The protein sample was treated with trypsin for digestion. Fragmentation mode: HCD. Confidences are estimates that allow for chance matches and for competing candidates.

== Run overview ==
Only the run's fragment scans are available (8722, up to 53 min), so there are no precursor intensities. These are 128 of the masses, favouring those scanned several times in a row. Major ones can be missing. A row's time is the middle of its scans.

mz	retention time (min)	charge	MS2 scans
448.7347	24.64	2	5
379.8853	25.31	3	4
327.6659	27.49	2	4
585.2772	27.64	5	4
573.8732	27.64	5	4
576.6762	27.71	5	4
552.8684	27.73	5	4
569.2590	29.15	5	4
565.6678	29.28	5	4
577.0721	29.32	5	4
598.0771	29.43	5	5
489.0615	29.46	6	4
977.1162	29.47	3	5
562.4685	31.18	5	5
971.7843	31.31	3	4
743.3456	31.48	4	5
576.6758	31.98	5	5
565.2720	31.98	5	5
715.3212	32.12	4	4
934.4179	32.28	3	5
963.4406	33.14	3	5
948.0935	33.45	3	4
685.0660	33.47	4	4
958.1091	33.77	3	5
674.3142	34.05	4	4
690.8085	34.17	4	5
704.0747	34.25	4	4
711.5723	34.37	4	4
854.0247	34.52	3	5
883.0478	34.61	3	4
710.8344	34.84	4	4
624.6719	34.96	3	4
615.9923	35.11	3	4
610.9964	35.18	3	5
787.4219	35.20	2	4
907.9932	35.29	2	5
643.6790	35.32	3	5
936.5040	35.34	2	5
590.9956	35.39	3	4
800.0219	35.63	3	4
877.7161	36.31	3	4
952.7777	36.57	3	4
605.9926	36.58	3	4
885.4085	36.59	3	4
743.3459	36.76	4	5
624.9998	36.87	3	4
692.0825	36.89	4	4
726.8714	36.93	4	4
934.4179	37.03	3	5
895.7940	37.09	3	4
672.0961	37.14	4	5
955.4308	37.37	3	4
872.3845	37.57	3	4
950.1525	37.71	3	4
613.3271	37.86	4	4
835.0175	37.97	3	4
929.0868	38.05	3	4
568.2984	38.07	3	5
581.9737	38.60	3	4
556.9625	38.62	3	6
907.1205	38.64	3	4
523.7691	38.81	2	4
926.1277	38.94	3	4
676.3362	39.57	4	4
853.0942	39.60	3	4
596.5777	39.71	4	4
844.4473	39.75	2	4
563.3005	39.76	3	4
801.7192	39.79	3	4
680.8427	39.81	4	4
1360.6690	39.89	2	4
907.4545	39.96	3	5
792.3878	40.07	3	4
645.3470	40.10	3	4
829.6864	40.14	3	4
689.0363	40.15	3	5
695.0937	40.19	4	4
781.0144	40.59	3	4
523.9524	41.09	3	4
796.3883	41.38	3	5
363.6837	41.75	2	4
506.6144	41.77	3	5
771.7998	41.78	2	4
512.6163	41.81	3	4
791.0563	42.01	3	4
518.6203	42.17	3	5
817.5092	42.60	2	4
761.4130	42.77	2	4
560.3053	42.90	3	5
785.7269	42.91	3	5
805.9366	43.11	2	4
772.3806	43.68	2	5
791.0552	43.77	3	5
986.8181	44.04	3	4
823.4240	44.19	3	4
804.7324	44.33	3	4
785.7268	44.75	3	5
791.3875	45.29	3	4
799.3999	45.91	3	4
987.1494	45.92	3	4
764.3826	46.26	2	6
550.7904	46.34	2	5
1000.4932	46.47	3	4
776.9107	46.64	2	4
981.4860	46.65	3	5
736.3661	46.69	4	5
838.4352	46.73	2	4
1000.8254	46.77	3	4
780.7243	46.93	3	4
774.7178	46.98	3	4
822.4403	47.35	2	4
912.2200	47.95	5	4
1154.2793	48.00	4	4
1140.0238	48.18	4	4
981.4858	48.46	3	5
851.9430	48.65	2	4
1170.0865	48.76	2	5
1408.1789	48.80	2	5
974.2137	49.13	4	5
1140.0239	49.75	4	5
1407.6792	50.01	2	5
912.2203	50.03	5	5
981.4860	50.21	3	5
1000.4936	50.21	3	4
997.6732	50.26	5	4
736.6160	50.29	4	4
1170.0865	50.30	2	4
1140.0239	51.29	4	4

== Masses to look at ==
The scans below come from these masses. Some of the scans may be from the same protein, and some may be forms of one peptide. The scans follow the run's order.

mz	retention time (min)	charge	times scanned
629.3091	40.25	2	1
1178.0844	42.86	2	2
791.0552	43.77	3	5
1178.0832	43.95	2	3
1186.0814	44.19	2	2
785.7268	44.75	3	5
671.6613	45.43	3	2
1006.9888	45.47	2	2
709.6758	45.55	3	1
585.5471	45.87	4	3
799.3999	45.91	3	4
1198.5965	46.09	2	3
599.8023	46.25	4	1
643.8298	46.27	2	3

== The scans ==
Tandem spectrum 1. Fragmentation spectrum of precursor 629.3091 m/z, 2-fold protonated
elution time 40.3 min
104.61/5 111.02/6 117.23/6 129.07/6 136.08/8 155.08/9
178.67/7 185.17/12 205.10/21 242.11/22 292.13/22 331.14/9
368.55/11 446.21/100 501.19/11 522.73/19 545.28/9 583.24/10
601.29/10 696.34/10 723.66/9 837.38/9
Labelled peaks:
* 155.08 = int PG
* 185.17 = a2
* 205.10 = y1
* 242.11 = int PGS
* 292.13 = y2
* 331.14 = y3-H2O
* 446.21 = y4
* 545.28 = y5
Possible sequences:
1) IVNGEEAVPGSW [80%]
From: Chymotrypsinogen A (P00766, Bos taurus), if the peptide is right

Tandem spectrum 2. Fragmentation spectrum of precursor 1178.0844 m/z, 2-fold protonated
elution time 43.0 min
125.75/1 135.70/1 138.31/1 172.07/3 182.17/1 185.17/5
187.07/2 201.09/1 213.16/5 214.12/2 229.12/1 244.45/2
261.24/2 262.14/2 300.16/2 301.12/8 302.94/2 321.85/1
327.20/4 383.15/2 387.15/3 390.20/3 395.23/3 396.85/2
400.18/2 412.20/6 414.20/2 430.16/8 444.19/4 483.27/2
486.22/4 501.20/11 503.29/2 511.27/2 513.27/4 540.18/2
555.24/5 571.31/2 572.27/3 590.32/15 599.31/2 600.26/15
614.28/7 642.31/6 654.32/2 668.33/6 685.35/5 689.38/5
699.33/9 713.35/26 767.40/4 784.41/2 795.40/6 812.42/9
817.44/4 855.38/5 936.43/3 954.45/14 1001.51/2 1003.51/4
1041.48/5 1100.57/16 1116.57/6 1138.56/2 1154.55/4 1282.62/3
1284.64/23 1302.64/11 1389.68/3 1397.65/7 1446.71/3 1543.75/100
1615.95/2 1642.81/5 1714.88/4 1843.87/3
Labelled peaks:
* 172.07 = int NG
* 185.17 = a2
* 187.07 = int GE
* 201.09 = int EA
* 213.16 = b2
* 214.12 = int VN
* 262.14 = y2
* 300.16 = int EAV
* 301.12 = int NGE
* 327.20 = b3
* 387.15 = int GEEA
* 390.20 = y3
* 400.18 = int VNGE
* 412.20 = int PWQ
* 430.16 = int NGEE
* 503.29 = y4
* 511.27 = int PWQV
* 513.27 = b5
* 590.32 = y5
* 642.31 = b6
* 685.35 = a7
* 689.38 = y6
* 713.35 = b7
* 812.42 = b8
* 817.44 = y7
* 1100.57 = y9
* 1284.64 = y10-H2O
* 1302.64 = y10
* 1389.68 = y11
* 1446.71 = y12
* 1543.75 = y13
* 1642.81 = y14
Possible sequences:
1) IVNGEEAVPGSW[+15.9949]PWQVSLQDK [65%]
2) IVNGEEAVPGSWPW[+15.9949]QVSLQDK [5%]
3) IVNGEEAVPGSWP[+15.9949]WQVSLQDK [5%]
The fragments leave the site open.
From: Chymotrypsinogen A (P00766, Bos taurus), if the peptide is right

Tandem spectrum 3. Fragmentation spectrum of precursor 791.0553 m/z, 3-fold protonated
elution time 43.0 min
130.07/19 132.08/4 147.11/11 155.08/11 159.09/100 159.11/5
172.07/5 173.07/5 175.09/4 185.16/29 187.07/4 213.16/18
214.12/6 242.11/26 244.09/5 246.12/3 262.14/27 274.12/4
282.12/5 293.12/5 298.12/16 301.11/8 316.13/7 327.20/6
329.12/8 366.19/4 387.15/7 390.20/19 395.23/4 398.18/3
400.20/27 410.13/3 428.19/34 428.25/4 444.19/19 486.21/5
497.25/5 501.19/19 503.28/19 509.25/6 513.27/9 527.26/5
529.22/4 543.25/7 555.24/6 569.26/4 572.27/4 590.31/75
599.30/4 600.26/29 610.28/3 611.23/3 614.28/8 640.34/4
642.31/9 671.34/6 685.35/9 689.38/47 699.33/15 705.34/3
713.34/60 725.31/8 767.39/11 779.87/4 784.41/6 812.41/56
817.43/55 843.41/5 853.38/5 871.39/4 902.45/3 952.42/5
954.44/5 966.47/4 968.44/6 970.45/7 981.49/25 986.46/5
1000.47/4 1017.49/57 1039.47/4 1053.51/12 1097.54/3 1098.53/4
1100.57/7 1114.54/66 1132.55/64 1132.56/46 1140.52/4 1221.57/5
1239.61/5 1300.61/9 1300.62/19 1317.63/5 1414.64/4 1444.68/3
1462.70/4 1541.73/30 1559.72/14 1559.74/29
Labelled peaks:
* 147.11 = y1
* 155.08 = int PG
* 159.09 = imm(W)
* 172.07 = int NG
* 185.16 = a2
* 187.07 = int GE
* 213.16 = b2
* 214.12 = int VN
* 242.11 = int PGS
* 244.09 = int QD
* 246.12 = int SW-CO
* 262.14 = y2
* 274.12 = int SW
* 301.11 = int NGE
* 316.13 = int PW[+31.9898]
* 327.20 = b3
* 387.15 = int GEEA
* 390.20 = y3
* 428.19 = int PGSW
* 428.25 = int QVSL
* 444.19 = int PW[+31.9898]Q
* 503.28 = y4
* 509.25 = y8-H2O++
* 513.27 = b5
* 543.25 = int PW[+31.9898]QV
* 590.31 = y5
* 642.31 = b6
* 685.35 = a7
* 689.38 = y6
* 713.34 = b7
* 784.41 = a8
* 812.41 = b8
* 817.43 = y7
* 966.47 = b10
* 1017.49 = y8-H2O
* 1053.51 = b11
* 1114.54 = y9-H2O
* 1132.56 = y9
* 1221.57 = b12-H2O
* 1239.61 = b12
* 1300.62 = y10-H2O
* 1444.68 = y12-H2O
* 1462.70 = y12
* 1541.73 = y13-H2O
* 1559.74 = y13
Possible sequences:
1) IVNGEEAVPGSWPW[+31.9898]QVSLQDK [85%]
From: Chymotrypsinogen A (P00766, Bos taurus)

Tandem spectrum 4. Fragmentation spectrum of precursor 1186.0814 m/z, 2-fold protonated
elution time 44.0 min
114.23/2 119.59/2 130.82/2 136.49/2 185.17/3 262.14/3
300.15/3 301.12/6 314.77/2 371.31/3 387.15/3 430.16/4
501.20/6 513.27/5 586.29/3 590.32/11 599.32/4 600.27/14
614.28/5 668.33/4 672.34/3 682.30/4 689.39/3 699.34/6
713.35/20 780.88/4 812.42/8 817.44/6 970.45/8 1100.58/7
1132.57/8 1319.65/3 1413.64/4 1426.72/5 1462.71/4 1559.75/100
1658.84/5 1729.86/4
Labelled peaks:
* 185.17 = a2
* 262.14 = y2
* 300.15 = int EAV
* 301.12 = int NGE
* 430.16 = int NGEE
* 513.27 = b5
* 590.32 = y5
* 689.39 = y6
* 713.35 = b7
* 812.42 = b8
* 817.44 = y7
* 1132.57 = y9
* 1319.65 = b13-NH3
* 1462.71 = y12
* 1559.75 = y13
* 1658.84 = y14
* 1729.86 = y15
Possible sequences:
1) IVNGEEAVPGSWPW[+31.9898]QVSLQDK [50%]
2) IVNGEEAVPGSW[+31.9898]PWQVSLQDK [40%]
The fragments leave the site open.
From: Chymotrypsinogen A (P00766, Bos taurus)

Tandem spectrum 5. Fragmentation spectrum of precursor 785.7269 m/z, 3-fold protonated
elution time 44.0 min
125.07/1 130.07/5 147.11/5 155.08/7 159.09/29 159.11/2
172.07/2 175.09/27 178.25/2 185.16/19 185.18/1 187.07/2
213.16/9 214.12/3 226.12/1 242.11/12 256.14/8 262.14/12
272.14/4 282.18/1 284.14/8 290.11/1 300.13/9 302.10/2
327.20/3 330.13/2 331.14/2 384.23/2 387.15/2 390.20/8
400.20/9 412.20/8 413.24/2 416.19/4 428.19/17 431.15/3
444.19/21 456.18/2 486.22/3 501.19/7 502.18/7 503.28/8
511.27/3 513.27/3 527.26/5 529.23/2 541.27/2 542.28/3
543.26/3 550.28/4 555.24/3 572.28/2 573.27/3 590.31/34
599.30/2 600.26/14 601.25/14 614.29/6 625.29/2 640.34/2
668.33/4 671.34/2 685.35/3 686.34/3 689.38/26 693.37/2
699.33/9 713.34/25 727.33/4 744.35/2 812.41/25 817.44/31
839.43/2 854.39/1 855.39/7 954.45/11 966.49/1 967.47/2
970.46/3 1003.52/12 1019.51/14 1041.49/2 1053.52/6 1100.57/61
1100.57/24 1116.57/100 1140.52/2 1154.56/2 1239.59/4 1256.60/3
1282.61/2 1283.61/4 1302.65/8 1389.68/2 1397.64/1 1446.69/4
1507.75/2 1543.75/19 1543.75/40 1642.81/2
Against scan 3, this peptide measures about 15.99 Da lighter. Recurring here: that scan's b12, y1, y2, y3, y4, y5, y6 and y7. Shifted by that mass: that scan's y9 to 1116.57, y12 to 1446.69, y13 to 1543.75.
Labelled peaks:
* 147.11 = y1
* 155.08 = int PG
* 159.09 = imm(W)
* 172.07 = int NG
* 185.16 = a2
* 187.07 = int GE
* 213.16 = b2
* 214.12 = int VN
* 242.11 = int PGS
* 256.14 = int WP-CO
* 262.14 = y2
* 272.14 = int PW[+15.9949]-CO
* 284.14 = int WP
* 300.13 = int PW[+15.9949]
* 327.20 = b3
* 330.13 = int EEA
* 331.14 = int W[+15.9949]Q
* 384.23 = b4
* 387.15 = int GEEA
* 390.20 = y3
* 428.19 = int PW[+15.9949]Q
* 503.28 = y4
* 513.27 = b5
* 527.26 = int PW[+15.9949]QV
* 550.28 = y9-NH3++
* 590.31 = y5
* 625.29 = b6-NH3
* 685.35 = a7
* 686.34 = y11-H2O++
* 689.38 = y6
* 713.34 = b7
* 812.41 = b8
* 817.44 = y7
* 966.49 = b10
* 1019.51 = y8
* 1053.52 = b11
* 1116.57 = y9
* 1239.59 = b12
* 1302.65 = y10
* 1389.68 = y11
* 1446.69 = y12
* 1543.75 = y13
* 1642.81 = y14
Possible sequences:
1) IVNGEEAVPGSWPW[+15.9949]QVSLQDK [55%]
2) IVNGEEAVPGSWP[+15.9949]WQVSLQDK [15%]
The fragments leave the site open.
From: Chymotrypsinogen A (P00766, Bos taurus), if the peptide is right

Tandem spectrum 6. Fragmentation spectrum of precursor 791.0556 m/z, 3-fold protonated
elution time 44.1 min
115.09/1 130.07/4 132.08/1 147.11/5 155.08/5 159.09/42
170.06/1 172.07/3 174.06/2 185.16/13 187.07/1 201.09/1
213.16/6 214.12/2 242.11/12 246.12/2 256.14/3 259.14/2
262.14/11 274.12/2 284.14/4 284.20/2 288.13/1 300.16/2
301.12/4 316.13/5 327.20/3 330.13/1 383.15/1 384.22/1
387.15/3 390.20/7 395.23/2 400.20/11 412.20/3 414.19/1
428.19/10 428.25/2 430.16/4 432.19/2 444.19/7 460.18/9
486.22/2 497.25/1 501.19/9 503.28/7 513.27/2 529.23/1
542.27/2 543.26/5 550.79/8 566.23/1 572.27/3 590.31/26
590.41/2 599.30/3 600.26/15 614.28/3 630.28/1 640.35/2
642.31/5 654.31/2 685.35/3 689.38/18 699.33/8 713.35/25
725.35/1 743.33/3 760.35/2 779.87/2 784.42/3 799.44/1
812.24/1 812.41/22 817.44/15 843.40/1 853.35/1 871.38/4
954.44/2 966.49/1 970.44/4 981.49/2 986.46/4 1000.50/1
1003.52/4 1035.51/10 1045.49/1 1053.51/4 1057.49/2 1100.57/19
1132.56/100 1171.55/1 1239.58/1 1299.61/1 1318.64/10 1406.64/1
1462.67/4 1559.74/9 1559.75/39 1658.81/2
Same precursor as scan 3. A modification may sit on another residue here, which would move the fragments between the two sites. Shared peaks include that scan's y1, y2, y3, y4, y5, y6, y7 and y13.
Labelled peaks:
* 147.11 = y1
* 155.08 = int PG
* 159.09 = imm(W)
* 172.07 = int NG
* 185.16 = a2
* 187.07 = int GE
* 201.09 = int EA
* 213.16 = b2
* 214.12 = int VN
* 242.11 = int PGS
* 256.14 = int PW-CO
* 262.14 = y2
* 284.14 = int PW
* 288.13 = int W[+31.9898]P-CO
* 300.16 = int EAV
* 301.12 = int NGE
* 316.13 = int W[+31.9898]P
* 327.20 = b3
* 330.13 = int EEA
* 384.22 = b4
* 387.15 = int GEEA
* 390.20 = y3
* 412.20 = int PWQ
* 428.25 = int QVSL
* 430.16 = int NGEE
* 460.18 = int PGSW[+31.9898]
* 503.28 = y4
* 513.27 = b5
* 542.27 = y9-NH3++
* 550.79 = y9++
* 590.31 = y5
* 642.31 = b6
* 685.35 = a7
* 689.38 = y6
* 713.35 = b7
* 784.42 = a8
* 812.41 = b8
* 817.44 = y7
* 966.49 = b10
* 1003.52 = y8
* 1035.51 = b11-H2O
* 1053.51 = b11
* 1100.57 = y9
* 1318.64 = y10
* 1559.75 = y13
* 1658.81 = y14
Possible sequences:
1) IVNGEEAVPGSW[+31.9898]PWQVSLQDK [85%]
From: Chymotrypsinogen A (P00766, Bos taurus)

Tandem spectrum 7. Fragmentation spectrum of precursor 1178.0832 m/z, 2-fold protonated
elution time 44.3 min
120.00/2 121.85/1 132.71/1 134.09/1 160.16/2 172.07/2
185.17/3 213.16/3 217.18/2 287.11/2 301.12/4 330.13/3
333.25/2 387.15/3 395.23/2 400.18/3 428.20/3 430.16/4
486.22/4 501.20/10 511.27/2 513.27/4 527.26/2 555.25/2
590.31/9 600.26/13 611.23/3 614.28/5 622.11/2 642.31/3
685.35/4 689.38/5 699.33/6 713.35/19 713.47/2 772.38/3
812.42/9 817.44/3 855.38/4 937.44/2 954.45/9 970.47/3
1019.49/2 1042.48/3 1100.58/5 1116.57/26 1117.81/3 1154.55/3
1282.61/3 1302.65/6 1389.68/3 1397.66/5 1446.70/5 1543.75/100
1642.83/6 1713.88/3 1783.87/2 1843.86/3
Relative to scan 3, this peptide measures about 15.99 Da lighter. The peaks in common include that scan's b2, b5, b6, b7, b8, y5, y6 and y7. Shifted by that mass: that scan's y9 to 1116.57, y12 to 1446.70, y13 to 1543.75.
Labelled peaks:
* 172.07 = int NG
* 185.17 = a2
* 213.16 = b2
* 301.12 = int NGE
* 330.13 = int EEA
* 387.15 = int GEEA
* 400.18 = int VNGE
* 428.20 = int PW[+15.9949]Q
* 430.16 = int NGEE
* 513.27 = b5
* 527.26 = int PW[+15.9949]QV
* 590.31 = y5
* 642.31 = b6
* 685.35 = a7
* 689.38 = y6
* 713.35 = b7
* 772.38 = y13++
* 812.42 = b8
* 817.44 = y7
* 1116.57 = y9
* 1302.65 = y10
* 1389.68 = y11
* 1446.70 = y12
* 1543.75 = y13
* 1642.83 = y14
* 1713.88 = y15
Possible sequences:
1) IVNGEEAVPGSWPW[+15.9949]QVSLQDK [50%]
2) IVNGEEAVPGSWP[+15.9949]WQVSLQDK [15%]
3) IVNGEEAVPGSW[+15.9949]PWQVSLQDK [10%]
The fragments leave the site open.
From: Chymotrypsinogen A (P00766, Bos taurus), if the peptide is right

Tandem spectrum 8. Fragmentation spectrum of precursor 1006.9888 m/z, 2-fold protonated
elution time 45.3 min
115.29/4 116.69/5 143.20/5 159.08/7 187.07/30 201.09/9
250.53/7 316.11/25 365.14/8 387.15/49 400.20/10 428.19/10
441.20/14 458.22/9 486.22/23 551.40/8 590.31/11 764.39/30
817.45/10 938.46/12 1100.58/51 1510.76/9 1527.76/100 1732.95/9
Compared with scan 6, this peptide measures about 358.18 Da lighter. Recurring here: that scan's y5, y7 and y9.
Labelled peaks:
* 159.08 = a2
* 187.07 = b2
* 201.09 = int EA
* 316.11 = b3
* 387.15 = b4
* 428.19 = int PGSW
* 486.22 = b5
* 590.31 = y5
* 764.39 = y13++
* 817.45 = y7
* 1100.58 = y9
* 1510.76 = y13-NH3
* 1527.76 = y13
Possible sequences:
1) GEEAVPGSWPWQVSLQDK [90%]
From: Chymotrypsinogen A (P00766, Bos taurus)

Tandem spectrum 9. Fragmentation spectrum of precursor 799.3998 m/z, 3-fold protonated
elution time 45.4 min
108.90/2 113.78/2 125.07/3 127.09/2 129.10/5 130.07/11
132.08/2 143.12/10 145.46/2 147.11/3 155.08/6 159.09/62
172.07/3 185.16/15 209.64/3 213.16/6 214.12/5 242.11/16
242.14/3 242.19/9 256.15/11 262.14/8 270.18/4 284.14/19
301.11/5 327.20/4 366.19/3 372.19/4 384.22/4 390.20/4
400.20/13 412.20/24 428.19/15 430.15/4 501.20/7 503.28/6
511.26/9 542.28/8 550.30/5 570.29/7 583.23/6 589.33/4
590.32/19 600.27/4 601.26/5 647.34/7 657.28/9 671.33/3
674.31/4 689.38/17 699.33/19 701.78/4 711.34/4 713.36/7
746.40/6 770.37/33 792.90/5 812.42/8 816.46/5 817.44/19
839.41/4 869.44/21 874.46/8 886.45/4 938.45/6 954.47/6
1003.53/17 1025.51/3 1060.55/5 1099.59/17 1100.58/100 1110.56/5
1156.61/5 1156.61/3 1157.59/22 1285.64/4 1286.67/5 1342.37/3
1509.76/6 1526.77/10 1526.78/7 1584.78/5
Labelled peaks:
* 127.09 = int PG-CO
* 129.10 = y1-H2O
* 147.11 = y1
* 155.08 = int PG
* 159.09 = imm(W)
* 172.07 = int NG
* 185.16 = a2
* 213.16 = b2
* 214.12 = int VN
* 242.11 = int PGS
* 256.15 = int WP-CO
* 262.14 = y2
* 284.14 = int WP
* 327.20 = b3
* 372.19 = y3-H2O
* 384.22 = b4
* 390.20 = y3
* 412.20 = int PWQ
* 428.19 = int PGSW
* 503.28 = y4
* 511.26 = int PWQV
* 542.28 = y9-NH3++
* 570.29 = b5
* 590.32 = y5
* 689.38 = y6
* 699.33 = b6
* 770.37 = b7
* 817.44 = y7
* 869.44 = b8
* 1003.53 = y8
* 1100.58 = y9
* 1110.56 = b11
* 1286.67 = y10
* 1509.76 = y13-H2O
Possible sequences:
1) IVNGE[+57.0215]EAVPGSWPWQVSLQDK [35%]
2) [+57.0215]-IVNGEEAVPGSWPWQVSLQDK [35%]
The fragments leave the site open.
From: Chymotrypsinogen A (P00766, Bos taurus), if the peptide is right

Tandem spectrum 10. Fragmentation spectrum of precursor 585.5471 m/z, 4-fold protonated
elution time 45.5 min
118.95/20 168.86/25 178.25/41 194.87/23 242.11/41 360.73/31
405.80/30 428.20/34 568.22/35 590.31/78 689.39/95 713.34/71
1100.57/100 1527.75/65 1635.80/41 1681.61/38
Compared with scan 3, the neutral mass is about 31.98 Da lighter. Recurring here: that scan's b7, y5 and y6. Shifted by that mass: scan 3's y9 to 1100.57, y13 to 1527.75.
Labelled peaks:
* 242.11 = int PGS
* 590.31 = y5
* 689.39 = y6
* 713.34 = b7
* 1100.57 = y9
* 1527.75 = y13
Possible sequences:
1) IVNGEEAVPGSWPWQVSLQDK [90%]
From: Chymotrypsinogen A (P00766, Bos taurus)

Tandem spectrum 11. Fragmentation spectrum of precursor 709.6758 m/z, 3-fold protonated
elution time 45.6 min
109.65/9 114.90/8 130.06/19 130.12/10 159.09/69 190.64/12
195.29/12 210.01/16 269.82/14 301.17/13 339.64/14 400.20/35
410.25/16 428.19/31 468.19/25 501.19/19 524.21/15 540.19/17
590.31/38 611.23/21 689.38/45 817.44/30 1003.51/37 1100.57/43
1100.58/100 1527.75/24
Compared with scan 8, this peptide measures about 114.04 Da heavier. Recurring here: scan 8's y5, y7, y9 and y13. Moved by the same mass: that scan's b4 to 501.19 (b5 here).
Labelled peaks:
* 159.09 = imm(W)
* 428.19 = int PGSW
* 501.19 = b5
* 590.31 = y5
* 689.38 = y6
* 817.44 = y7
* 1003.51 = y8
* 1100.57 = y9
* 1527.75 = y13
Possible sequences:
1) NGEEAVPGSWPWQVSLQDK [90%]
From: Chymotrypsinogen A (P00766, Bos taurus)

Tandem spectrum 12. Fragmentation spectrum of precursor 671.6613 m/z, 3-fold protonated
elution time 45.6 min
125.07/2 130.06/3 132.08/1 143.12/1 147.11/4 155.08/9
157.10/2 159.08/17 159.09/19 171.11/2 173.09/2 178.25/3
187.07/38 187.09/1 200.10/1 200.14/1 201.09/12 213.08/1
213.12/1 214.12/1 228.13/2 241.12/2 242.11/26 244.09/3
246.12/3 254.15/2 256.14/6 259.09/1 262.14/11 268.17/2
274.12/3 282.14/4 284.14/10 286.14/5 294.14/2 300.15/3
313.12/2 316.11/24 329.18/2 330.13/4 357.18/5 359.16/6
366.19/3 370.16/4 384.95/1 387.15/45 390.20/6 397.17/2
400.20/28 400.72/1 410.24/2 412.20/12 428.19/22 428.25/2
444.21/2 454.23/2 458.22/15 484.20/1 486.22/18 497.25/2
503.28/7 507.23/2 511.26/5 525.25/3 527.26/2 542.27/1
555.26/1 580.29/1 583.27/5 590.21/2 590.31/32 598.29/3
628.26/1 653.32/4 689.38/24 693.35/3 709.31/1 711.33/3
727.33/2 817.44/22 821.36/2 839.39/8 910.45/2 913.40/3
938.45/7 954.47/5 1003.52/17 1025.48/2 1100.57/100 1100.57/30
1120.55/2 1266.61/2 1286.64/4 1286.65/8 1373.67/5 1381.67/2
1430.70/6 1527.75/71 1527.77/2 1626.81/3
Same neutral mass as scan 8, in a different charge state and at about the same time. Shared peaks include scan 8's b2, b3, b4, b5, y5, y7, y9 and y13.
Labelled peaks:
* 143.12 = int AV-CO
* 147.11 = y1
* 155.08 = int PG
* 159.08 = a2
* 159.09 = imm(W)
* 171.11 = int AV
* 173.09 = int EA-CO
* 187.07 = b2
* 187.09 = y3-NH3++
* 200.14 = int QV-CO
* 201.09 = int EA
* 228.13 = int QV
* 242.11 = int PGS
* 244.09 = int QD
* 246.12 = int SW-CO
* 254.15 = int VPG
* 256.14 = int WP-CO
* 259.09 = int EE
* 262.14 = y2
* 268.17 = int AVP
* 274.12 = int SW
* 282.14 = int EAV-H2O
* 284.14 = int WP
* 300.15 = int EAV
* 316.11 = b3
* 329.18 = int SLQ
* 330.13 = int EEA
* 357.18 = int LQD
* 359.16 = a4
* 387.15 = b4
* 390.20 = y3
* 412.20 = int PWQ
* 428.19 = int PGSW
* 428.25 = int QVSL
* 444.21 = int SLQD
* 458.22 = a5
* 486.22 = b5
* 503.28 = y4
* 511.26 = int PWQV
* 542.27 = y9-NH3++
* 583.27 = b6
* 590.31 = y5
* 689.38 = y6
* 709.31 = b8-H2O
* 727.33 = b8
* 817.44 = y7
* 913.40 = b9
* 1003.52 = y8
* 1100.57 = y9
* 1286.65 = y10
* 1373.67 = y11
* 1430.70 = y12
* 1527.75 = y13
* 1626.81 = y14
Possible sequences:
1) GEEAVPGSWPWQVSLQDK [99%]
From: Chymotrypsinogen A (P00766, Bos taurus)

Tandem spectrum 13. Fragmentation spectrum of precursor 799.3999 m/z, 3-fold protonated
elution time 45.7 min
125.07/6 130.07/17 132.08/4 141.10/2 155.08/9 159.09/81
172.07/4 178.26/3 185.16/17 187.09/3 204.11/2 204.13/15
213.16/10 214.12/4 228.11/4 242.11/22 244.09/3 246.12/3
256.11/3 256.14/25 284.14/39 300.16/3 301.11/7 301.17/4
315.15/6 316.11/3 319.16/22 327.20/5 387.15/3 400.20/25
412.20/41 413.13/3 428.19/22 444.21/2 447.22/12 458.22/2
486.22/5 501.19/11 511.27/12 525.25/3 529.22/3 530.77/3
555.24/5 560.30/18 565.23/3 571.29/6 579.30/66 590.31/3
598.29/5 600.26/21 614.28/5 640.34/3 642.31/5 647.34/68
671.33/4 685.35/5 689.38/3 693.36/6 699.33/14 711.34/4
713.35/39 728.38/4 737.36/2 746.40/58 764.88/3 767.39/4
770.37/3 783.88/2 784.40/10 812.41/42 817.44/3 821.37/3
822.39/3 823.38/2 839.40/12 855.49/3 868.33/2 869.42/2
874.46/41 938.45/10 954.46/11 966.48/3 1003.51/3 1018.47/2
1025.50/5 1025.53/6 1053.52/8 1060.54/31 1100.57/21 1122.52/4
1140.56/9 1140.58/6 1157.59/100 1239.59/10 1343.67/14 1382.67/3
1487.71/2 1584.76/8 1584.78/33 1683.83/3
Compared with scan 10, this peptide measures about 57.02 Da heavier. The peaks in common include that scan's b7. Moved by the same mass: that scan's y5 to 647.34, y6 to 746.40, y9 to 1157.59, y13 to 1584.78.
Labelled peaks:
* 155.08 = int PG
* 159.09 = imm(W)
* 172.07 = int NG
* 185.16 = a2
* 204.13 = y1
* 213.16 = b2
* 214.12 = int VN
* 242.11 = int PGS
* 244.09 = int QD
* 256.14 = int WP-CO
* 284.14 = int WP
* 300.16 = int EAV
* 301.11 = int NGE
* 315.15 = int WQ
* 316.11 = int GEE
* 319.16 = y2
* 327.20 = b3
* 387.15 = int GEEA
* 412.20 = int PWQ
* 428.19 = int PGSW
* 444.21 = int SLQD
* 447.22 = y3
* 511.27 = int PWQV
* 530.77 = y8++
* 560.30 = y4
* 579.30 = y9++
* 598.29 = int PWQVS
* 642.31 = b6
* 647.34 = y5
* 685.35 = a7
* 713.35 = b7
* 746.40 = y6
* 783.88 = y13-H2O++
* 812.41 = b8
* 869.42 = y15-NH3++
* 874.46 = y7
* 966.48 = b10
* 1025.53 = a11
* 1053.52 = b11
* 1060.54 = y8
* 1157.59 = y9
* 1239.59 = b12
* 1343.67 = y10
* 1487.71 = y12
* 1584.78 = y13
Possible sequences:
1) IVNGEEAVPGSWPWQVSLQDK[+57.0215] [70%]
2) IVNGEEAVPGSWPWQVSLQD[+57.0215]K [5%]
The fragments leave the site open.
From: Chymotrypsinogen A (P00766, Bos taurus), if the peptide is right

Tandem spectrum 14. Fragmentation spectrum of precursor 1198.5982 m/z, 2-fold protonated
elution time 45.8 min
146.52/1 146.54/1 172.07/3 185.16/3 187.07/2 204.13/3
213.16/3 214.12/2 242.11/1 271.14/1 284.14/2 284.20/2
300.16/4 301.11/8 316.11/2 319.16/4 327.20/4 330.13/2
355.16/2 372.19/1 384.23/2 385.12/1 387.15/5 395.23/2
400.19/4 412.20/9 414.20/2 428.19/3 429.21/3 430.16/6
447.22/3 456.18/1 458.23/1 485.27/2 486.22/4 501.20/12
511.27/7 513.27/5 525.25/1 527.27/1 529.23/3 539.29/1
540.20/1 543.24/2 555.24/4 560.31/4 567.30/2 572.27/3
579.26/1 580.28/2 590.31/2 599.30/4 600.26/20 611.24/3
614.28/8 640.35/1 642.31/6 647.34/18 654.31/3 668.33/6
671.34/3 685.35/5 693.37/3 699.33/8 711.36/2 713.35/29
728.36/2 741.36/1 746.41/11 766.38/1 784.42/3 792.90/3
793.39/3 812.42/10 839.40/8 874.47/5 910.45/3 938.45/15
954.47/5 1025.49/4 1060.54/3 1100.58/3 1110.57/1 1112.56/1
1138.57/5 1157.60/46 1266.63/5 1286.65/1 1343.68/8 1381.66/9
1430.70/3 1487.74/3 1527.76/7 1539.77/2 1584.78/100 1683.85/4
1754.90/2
Labelled peaks:
* 172.07 = int NG
* 185.16 = a2
* 187.07 = int GE
* 204.13 = y1
* 213.16 = b2
* 214.12 = int VN
* 242.11 = int PGS
* 271.14 = int VNG
* 284.14 = int WP
* 300.16 = int EAV
* 301.11 = int NGE
* 316.11 = int GEE
* 319.16 = y2
* 327.20 = b3
* 330.13 = int EEA
* 384.23 = b4
* 387.15 = int GEEA
* 412.20 = int PWQ
* 428.19 = int PGSW
* 429.21 = y3-H2O
* 430.16 = int NGEE
* 447.22 = y3
* 485.27 = a5
* 511.27 = int PWQV
* 513.27 = b5
* 560.31 = y4
* 642.31 = b6
* 647.34 = y5
* 685.35 = a7
* 713.35 = b7
* 746.41 = y6
* 784.42 = a8
* 792.90 = y13++
* 793.39 = y13++ M+1
* 812.42 = b8
* 874.47 = y7
* 1060.54 = y8
* 1157.60 = y9
* 1343.68 = y10
* 1430.70 = y11
* 1487.74 = y12
* 1584.78 = y13
* 1683.85 = y14
* 1754.90 = y15
Possible sequences:
1) IVNGEEAVPGSWPWQVSLQDK[+57.0215] [40%]
2) IVNGEEAVPGSWPWQVSLQD[+57.0215]K [35%]
The fragments leave the site open.
From: Chymotrypsinogen A (P00766, Bos taurus), if the peptide is right

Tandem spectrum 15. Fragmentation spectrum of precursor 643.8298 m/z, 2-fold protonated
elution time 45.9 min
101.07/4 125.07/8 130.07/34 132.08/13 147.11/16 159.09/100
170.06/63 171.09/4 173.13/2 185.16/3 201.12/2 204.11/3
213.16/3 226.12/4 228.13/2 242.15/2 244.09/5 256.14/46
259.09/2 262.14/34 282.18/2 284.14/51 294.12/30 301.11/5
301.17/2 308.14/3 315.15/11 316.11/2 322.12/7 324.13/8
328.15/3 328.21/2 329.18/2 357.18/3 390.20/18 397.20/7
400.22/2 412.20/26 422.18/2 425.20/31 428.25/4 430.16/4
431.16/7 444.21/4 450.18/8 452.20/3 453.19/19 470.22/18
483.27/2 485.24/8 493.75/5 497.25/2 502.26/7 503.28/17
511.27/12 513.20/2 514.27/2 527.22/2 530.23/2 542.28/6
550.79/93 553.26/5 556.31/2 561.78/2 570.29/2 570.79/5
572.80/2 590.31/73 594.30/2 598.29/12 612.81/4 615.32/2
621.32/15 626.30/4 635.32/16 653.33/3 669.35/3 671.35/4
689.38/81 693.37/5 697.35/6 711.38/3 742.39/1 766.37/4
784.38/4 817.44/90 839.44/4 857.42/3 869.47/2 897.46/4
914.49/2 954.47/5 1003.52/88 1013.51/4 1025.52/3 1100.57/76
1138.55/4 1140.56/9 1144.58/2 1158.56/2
Against scan 12, this peptide measures about 726.32 Da lighter. Recurring here: scan 12's y2, y3, y4, y5, y6, y7, y8 and y9.
Labelled peaks:
* 101.07 = imm(Q)
* 147.11 = y1
* 159.09 = imm(W)
* 173.13 = int SL-CO
* 201.12 = int SL
* 228.13 = int QV
* 242.15 = int LQ
* 244.09 = int QD
* 256.14 = a2
* 262.14 = y2
* 284.14 = b2
* 315.15 = int WQ
* 329.18 = int SLQ
* 357.18 = int LQD
* 390.20 = y3
* 400.22 = y7-H2O++
* 412.20 = int PWQ
* 428.25 = int QVSL
* 444.21 = int SLQD
* 470.22 = b3
* 493.75 = y8-NH3++
* 502.26 = y8++
* 503.28 = y4
* 511.27 = int PWQV
* 542.28 = y9-NH3++
* 550.79 = y9++
* 590.31 = y5
* 635.32 = precursor-NH3++
* 669.35 = a5
* 689.38 = y6
* 697.35 = b5
* 711.38 = int PWQVSL
* 766.37 = b6-H2O
* 784.38 = b6
* 817.44 = y7
* 869.47 = a7
* 897.46 = b7
* 1003.52 = y8
* 1025.52 = b8
* 1100.57 = y9
* 1140.56 = b9
Possible sequences:
1) WPWQVSLQDK [99%]
From: Chymotrypsinogen A (P00766, Bos taurus)

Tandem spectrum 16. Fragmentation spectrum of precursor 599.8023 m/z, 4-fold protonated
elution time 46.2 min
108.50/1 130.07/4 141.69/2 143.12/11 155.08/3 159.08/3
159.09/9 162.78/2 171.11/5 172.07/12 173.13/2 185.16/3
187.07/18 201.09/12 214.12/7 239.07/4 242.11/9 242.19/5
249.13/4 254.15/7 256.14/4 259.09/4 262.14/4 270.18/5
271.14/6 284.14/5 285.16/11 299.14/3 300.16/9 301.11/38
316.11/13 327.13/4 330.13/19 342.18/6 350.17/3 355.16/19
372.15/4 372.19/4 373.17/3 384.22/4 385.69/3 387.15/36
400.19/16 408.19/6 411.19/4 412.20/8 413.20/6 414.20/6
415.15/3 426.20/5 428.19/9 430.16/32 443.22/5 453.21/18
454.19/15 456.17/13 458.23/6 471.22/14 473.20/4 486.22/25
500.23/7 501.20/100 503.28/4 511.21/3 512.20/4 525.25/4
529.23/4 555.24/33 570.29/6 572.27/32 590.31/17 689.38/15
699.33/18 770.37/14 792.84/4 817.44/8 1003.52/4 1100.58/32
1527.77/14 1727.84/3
Relative to scan 10, this peptide measures about 57.02 Da heavier. The peaks in common include that scan's y5, y6, y9 and y13. Moved by the same mass: that scan's b7 to 770.37.
Labelled peaks:
* 143.12 = a1
* 159.09 = imm(W)
* 171.11 = b1
* 242.11 = int PGS
* 242.19 = a2
* 254.15 = int VPG
* 262.14 = y2
* 270.18 = b2
* 271.14 = int VNG
* 300.16 = int EAV
* 301.11 = int NGE
* 316.11 = int GEE
* 330.13 = int EEA
* 372.19 = y3-H2O
* 373.17 = y3-NH3
* 384.22 = b3
* 387.15 = int GEEA
* 412.20 = int PWQ
* 428.19 = int PGSW
* 430.16 = int NGEE
* 503.28 = y4
* 525.25 = int PGSWP
* 570.29 = b5
* 590.31 = y5
* 689.38 = y6
* 699.33 = b6
* 770.37 = b7
* 817.44 = y7
* 1003.52 = y8
* 1100.58 = y9
* 1527.77 = y13
Possible sequences:
1) [+57.0215]-IVNGEEAVPGSWPWQVSLQDK [90%]
From: Chymotrypsinogen A (P00766, Bos taurus)

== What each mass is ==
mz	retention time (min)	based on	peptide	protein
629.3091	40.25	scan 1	IVNGEEAVPGSW (uncertain)	Chymotrypsinogen A (P00766), if the peptide is right
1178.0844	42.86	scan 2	IVNGEEAVPGSW[+15.9949]PWQVSLQDK (uncertain)	Chymotrypsinogen A (P00766), if the peptide is right
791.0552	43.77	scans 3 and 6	IVNGEEAVPGSWPW[+31.9898]QVSLQDK	Chymotrypsinogen A (P00766)
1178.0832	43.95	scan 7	IVNGEEAVPGSWPW[+15.9949]QVSLQDK (uncertain)	Chymotrypsinogen A (P00766), if the peptide is right
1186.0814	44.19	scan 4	IVNGEEAVPGSWPW[+31.9898]QVSLQDK (site uncertain)	Chymotrypsinogen A (P00766)
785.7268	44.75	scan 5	IVNGEEAVPGSWPW[+15.9949]QVSLQDK (uncertain)	Chymotrypsinogen A (P00766), if the peptide is right
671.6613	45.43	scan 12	GEEAVPGSWPWQVSLQDK	Chymotrypsinogen A (P00766)
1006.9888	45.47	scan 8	GEEAVPGSWPWQVSLQDK	Chymotrypsinogen A (P00766)
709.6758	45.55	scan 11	NGEEAVPGSWPWQVSLQDK	Chymotrypsinogen A (P00766)
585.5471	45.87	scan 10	IVNGEEAVPGSWPWQVSLQDK	Chymotrypsinogen A (P00766)
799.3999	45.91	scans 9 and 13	IVNGEEAVPGSWPWQVSLQDK[+57.0215] (uncertain)	Chymotrypsinogen A (P00766), if the peptide is right
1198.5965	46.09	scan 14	IVNGEEAVPGSWPWQVSLQDK[+57.0215] (only a guess)	Chymotrypsinogen A (P00766), if the peptide is right
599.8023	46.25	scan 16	[+57.0215]-IVNGEEAVPGSWPWQVSLQDK	Chymotrypsinogen A (P00766)
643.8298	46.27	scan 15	WPWQVSLQDK	Chymotrypsinogen A (P00766)

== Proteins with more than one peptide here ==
- Scans 3, 4, 6, 8, 10, 11, 12, 15 and 16: 4 peptides of Chymotrypsinogen A (P00766, Bos taurus). These scans cover residues 16-36 of its 245 residues. Scans 1, 2, 5, 7, 9, 13 and 14 may belong here too.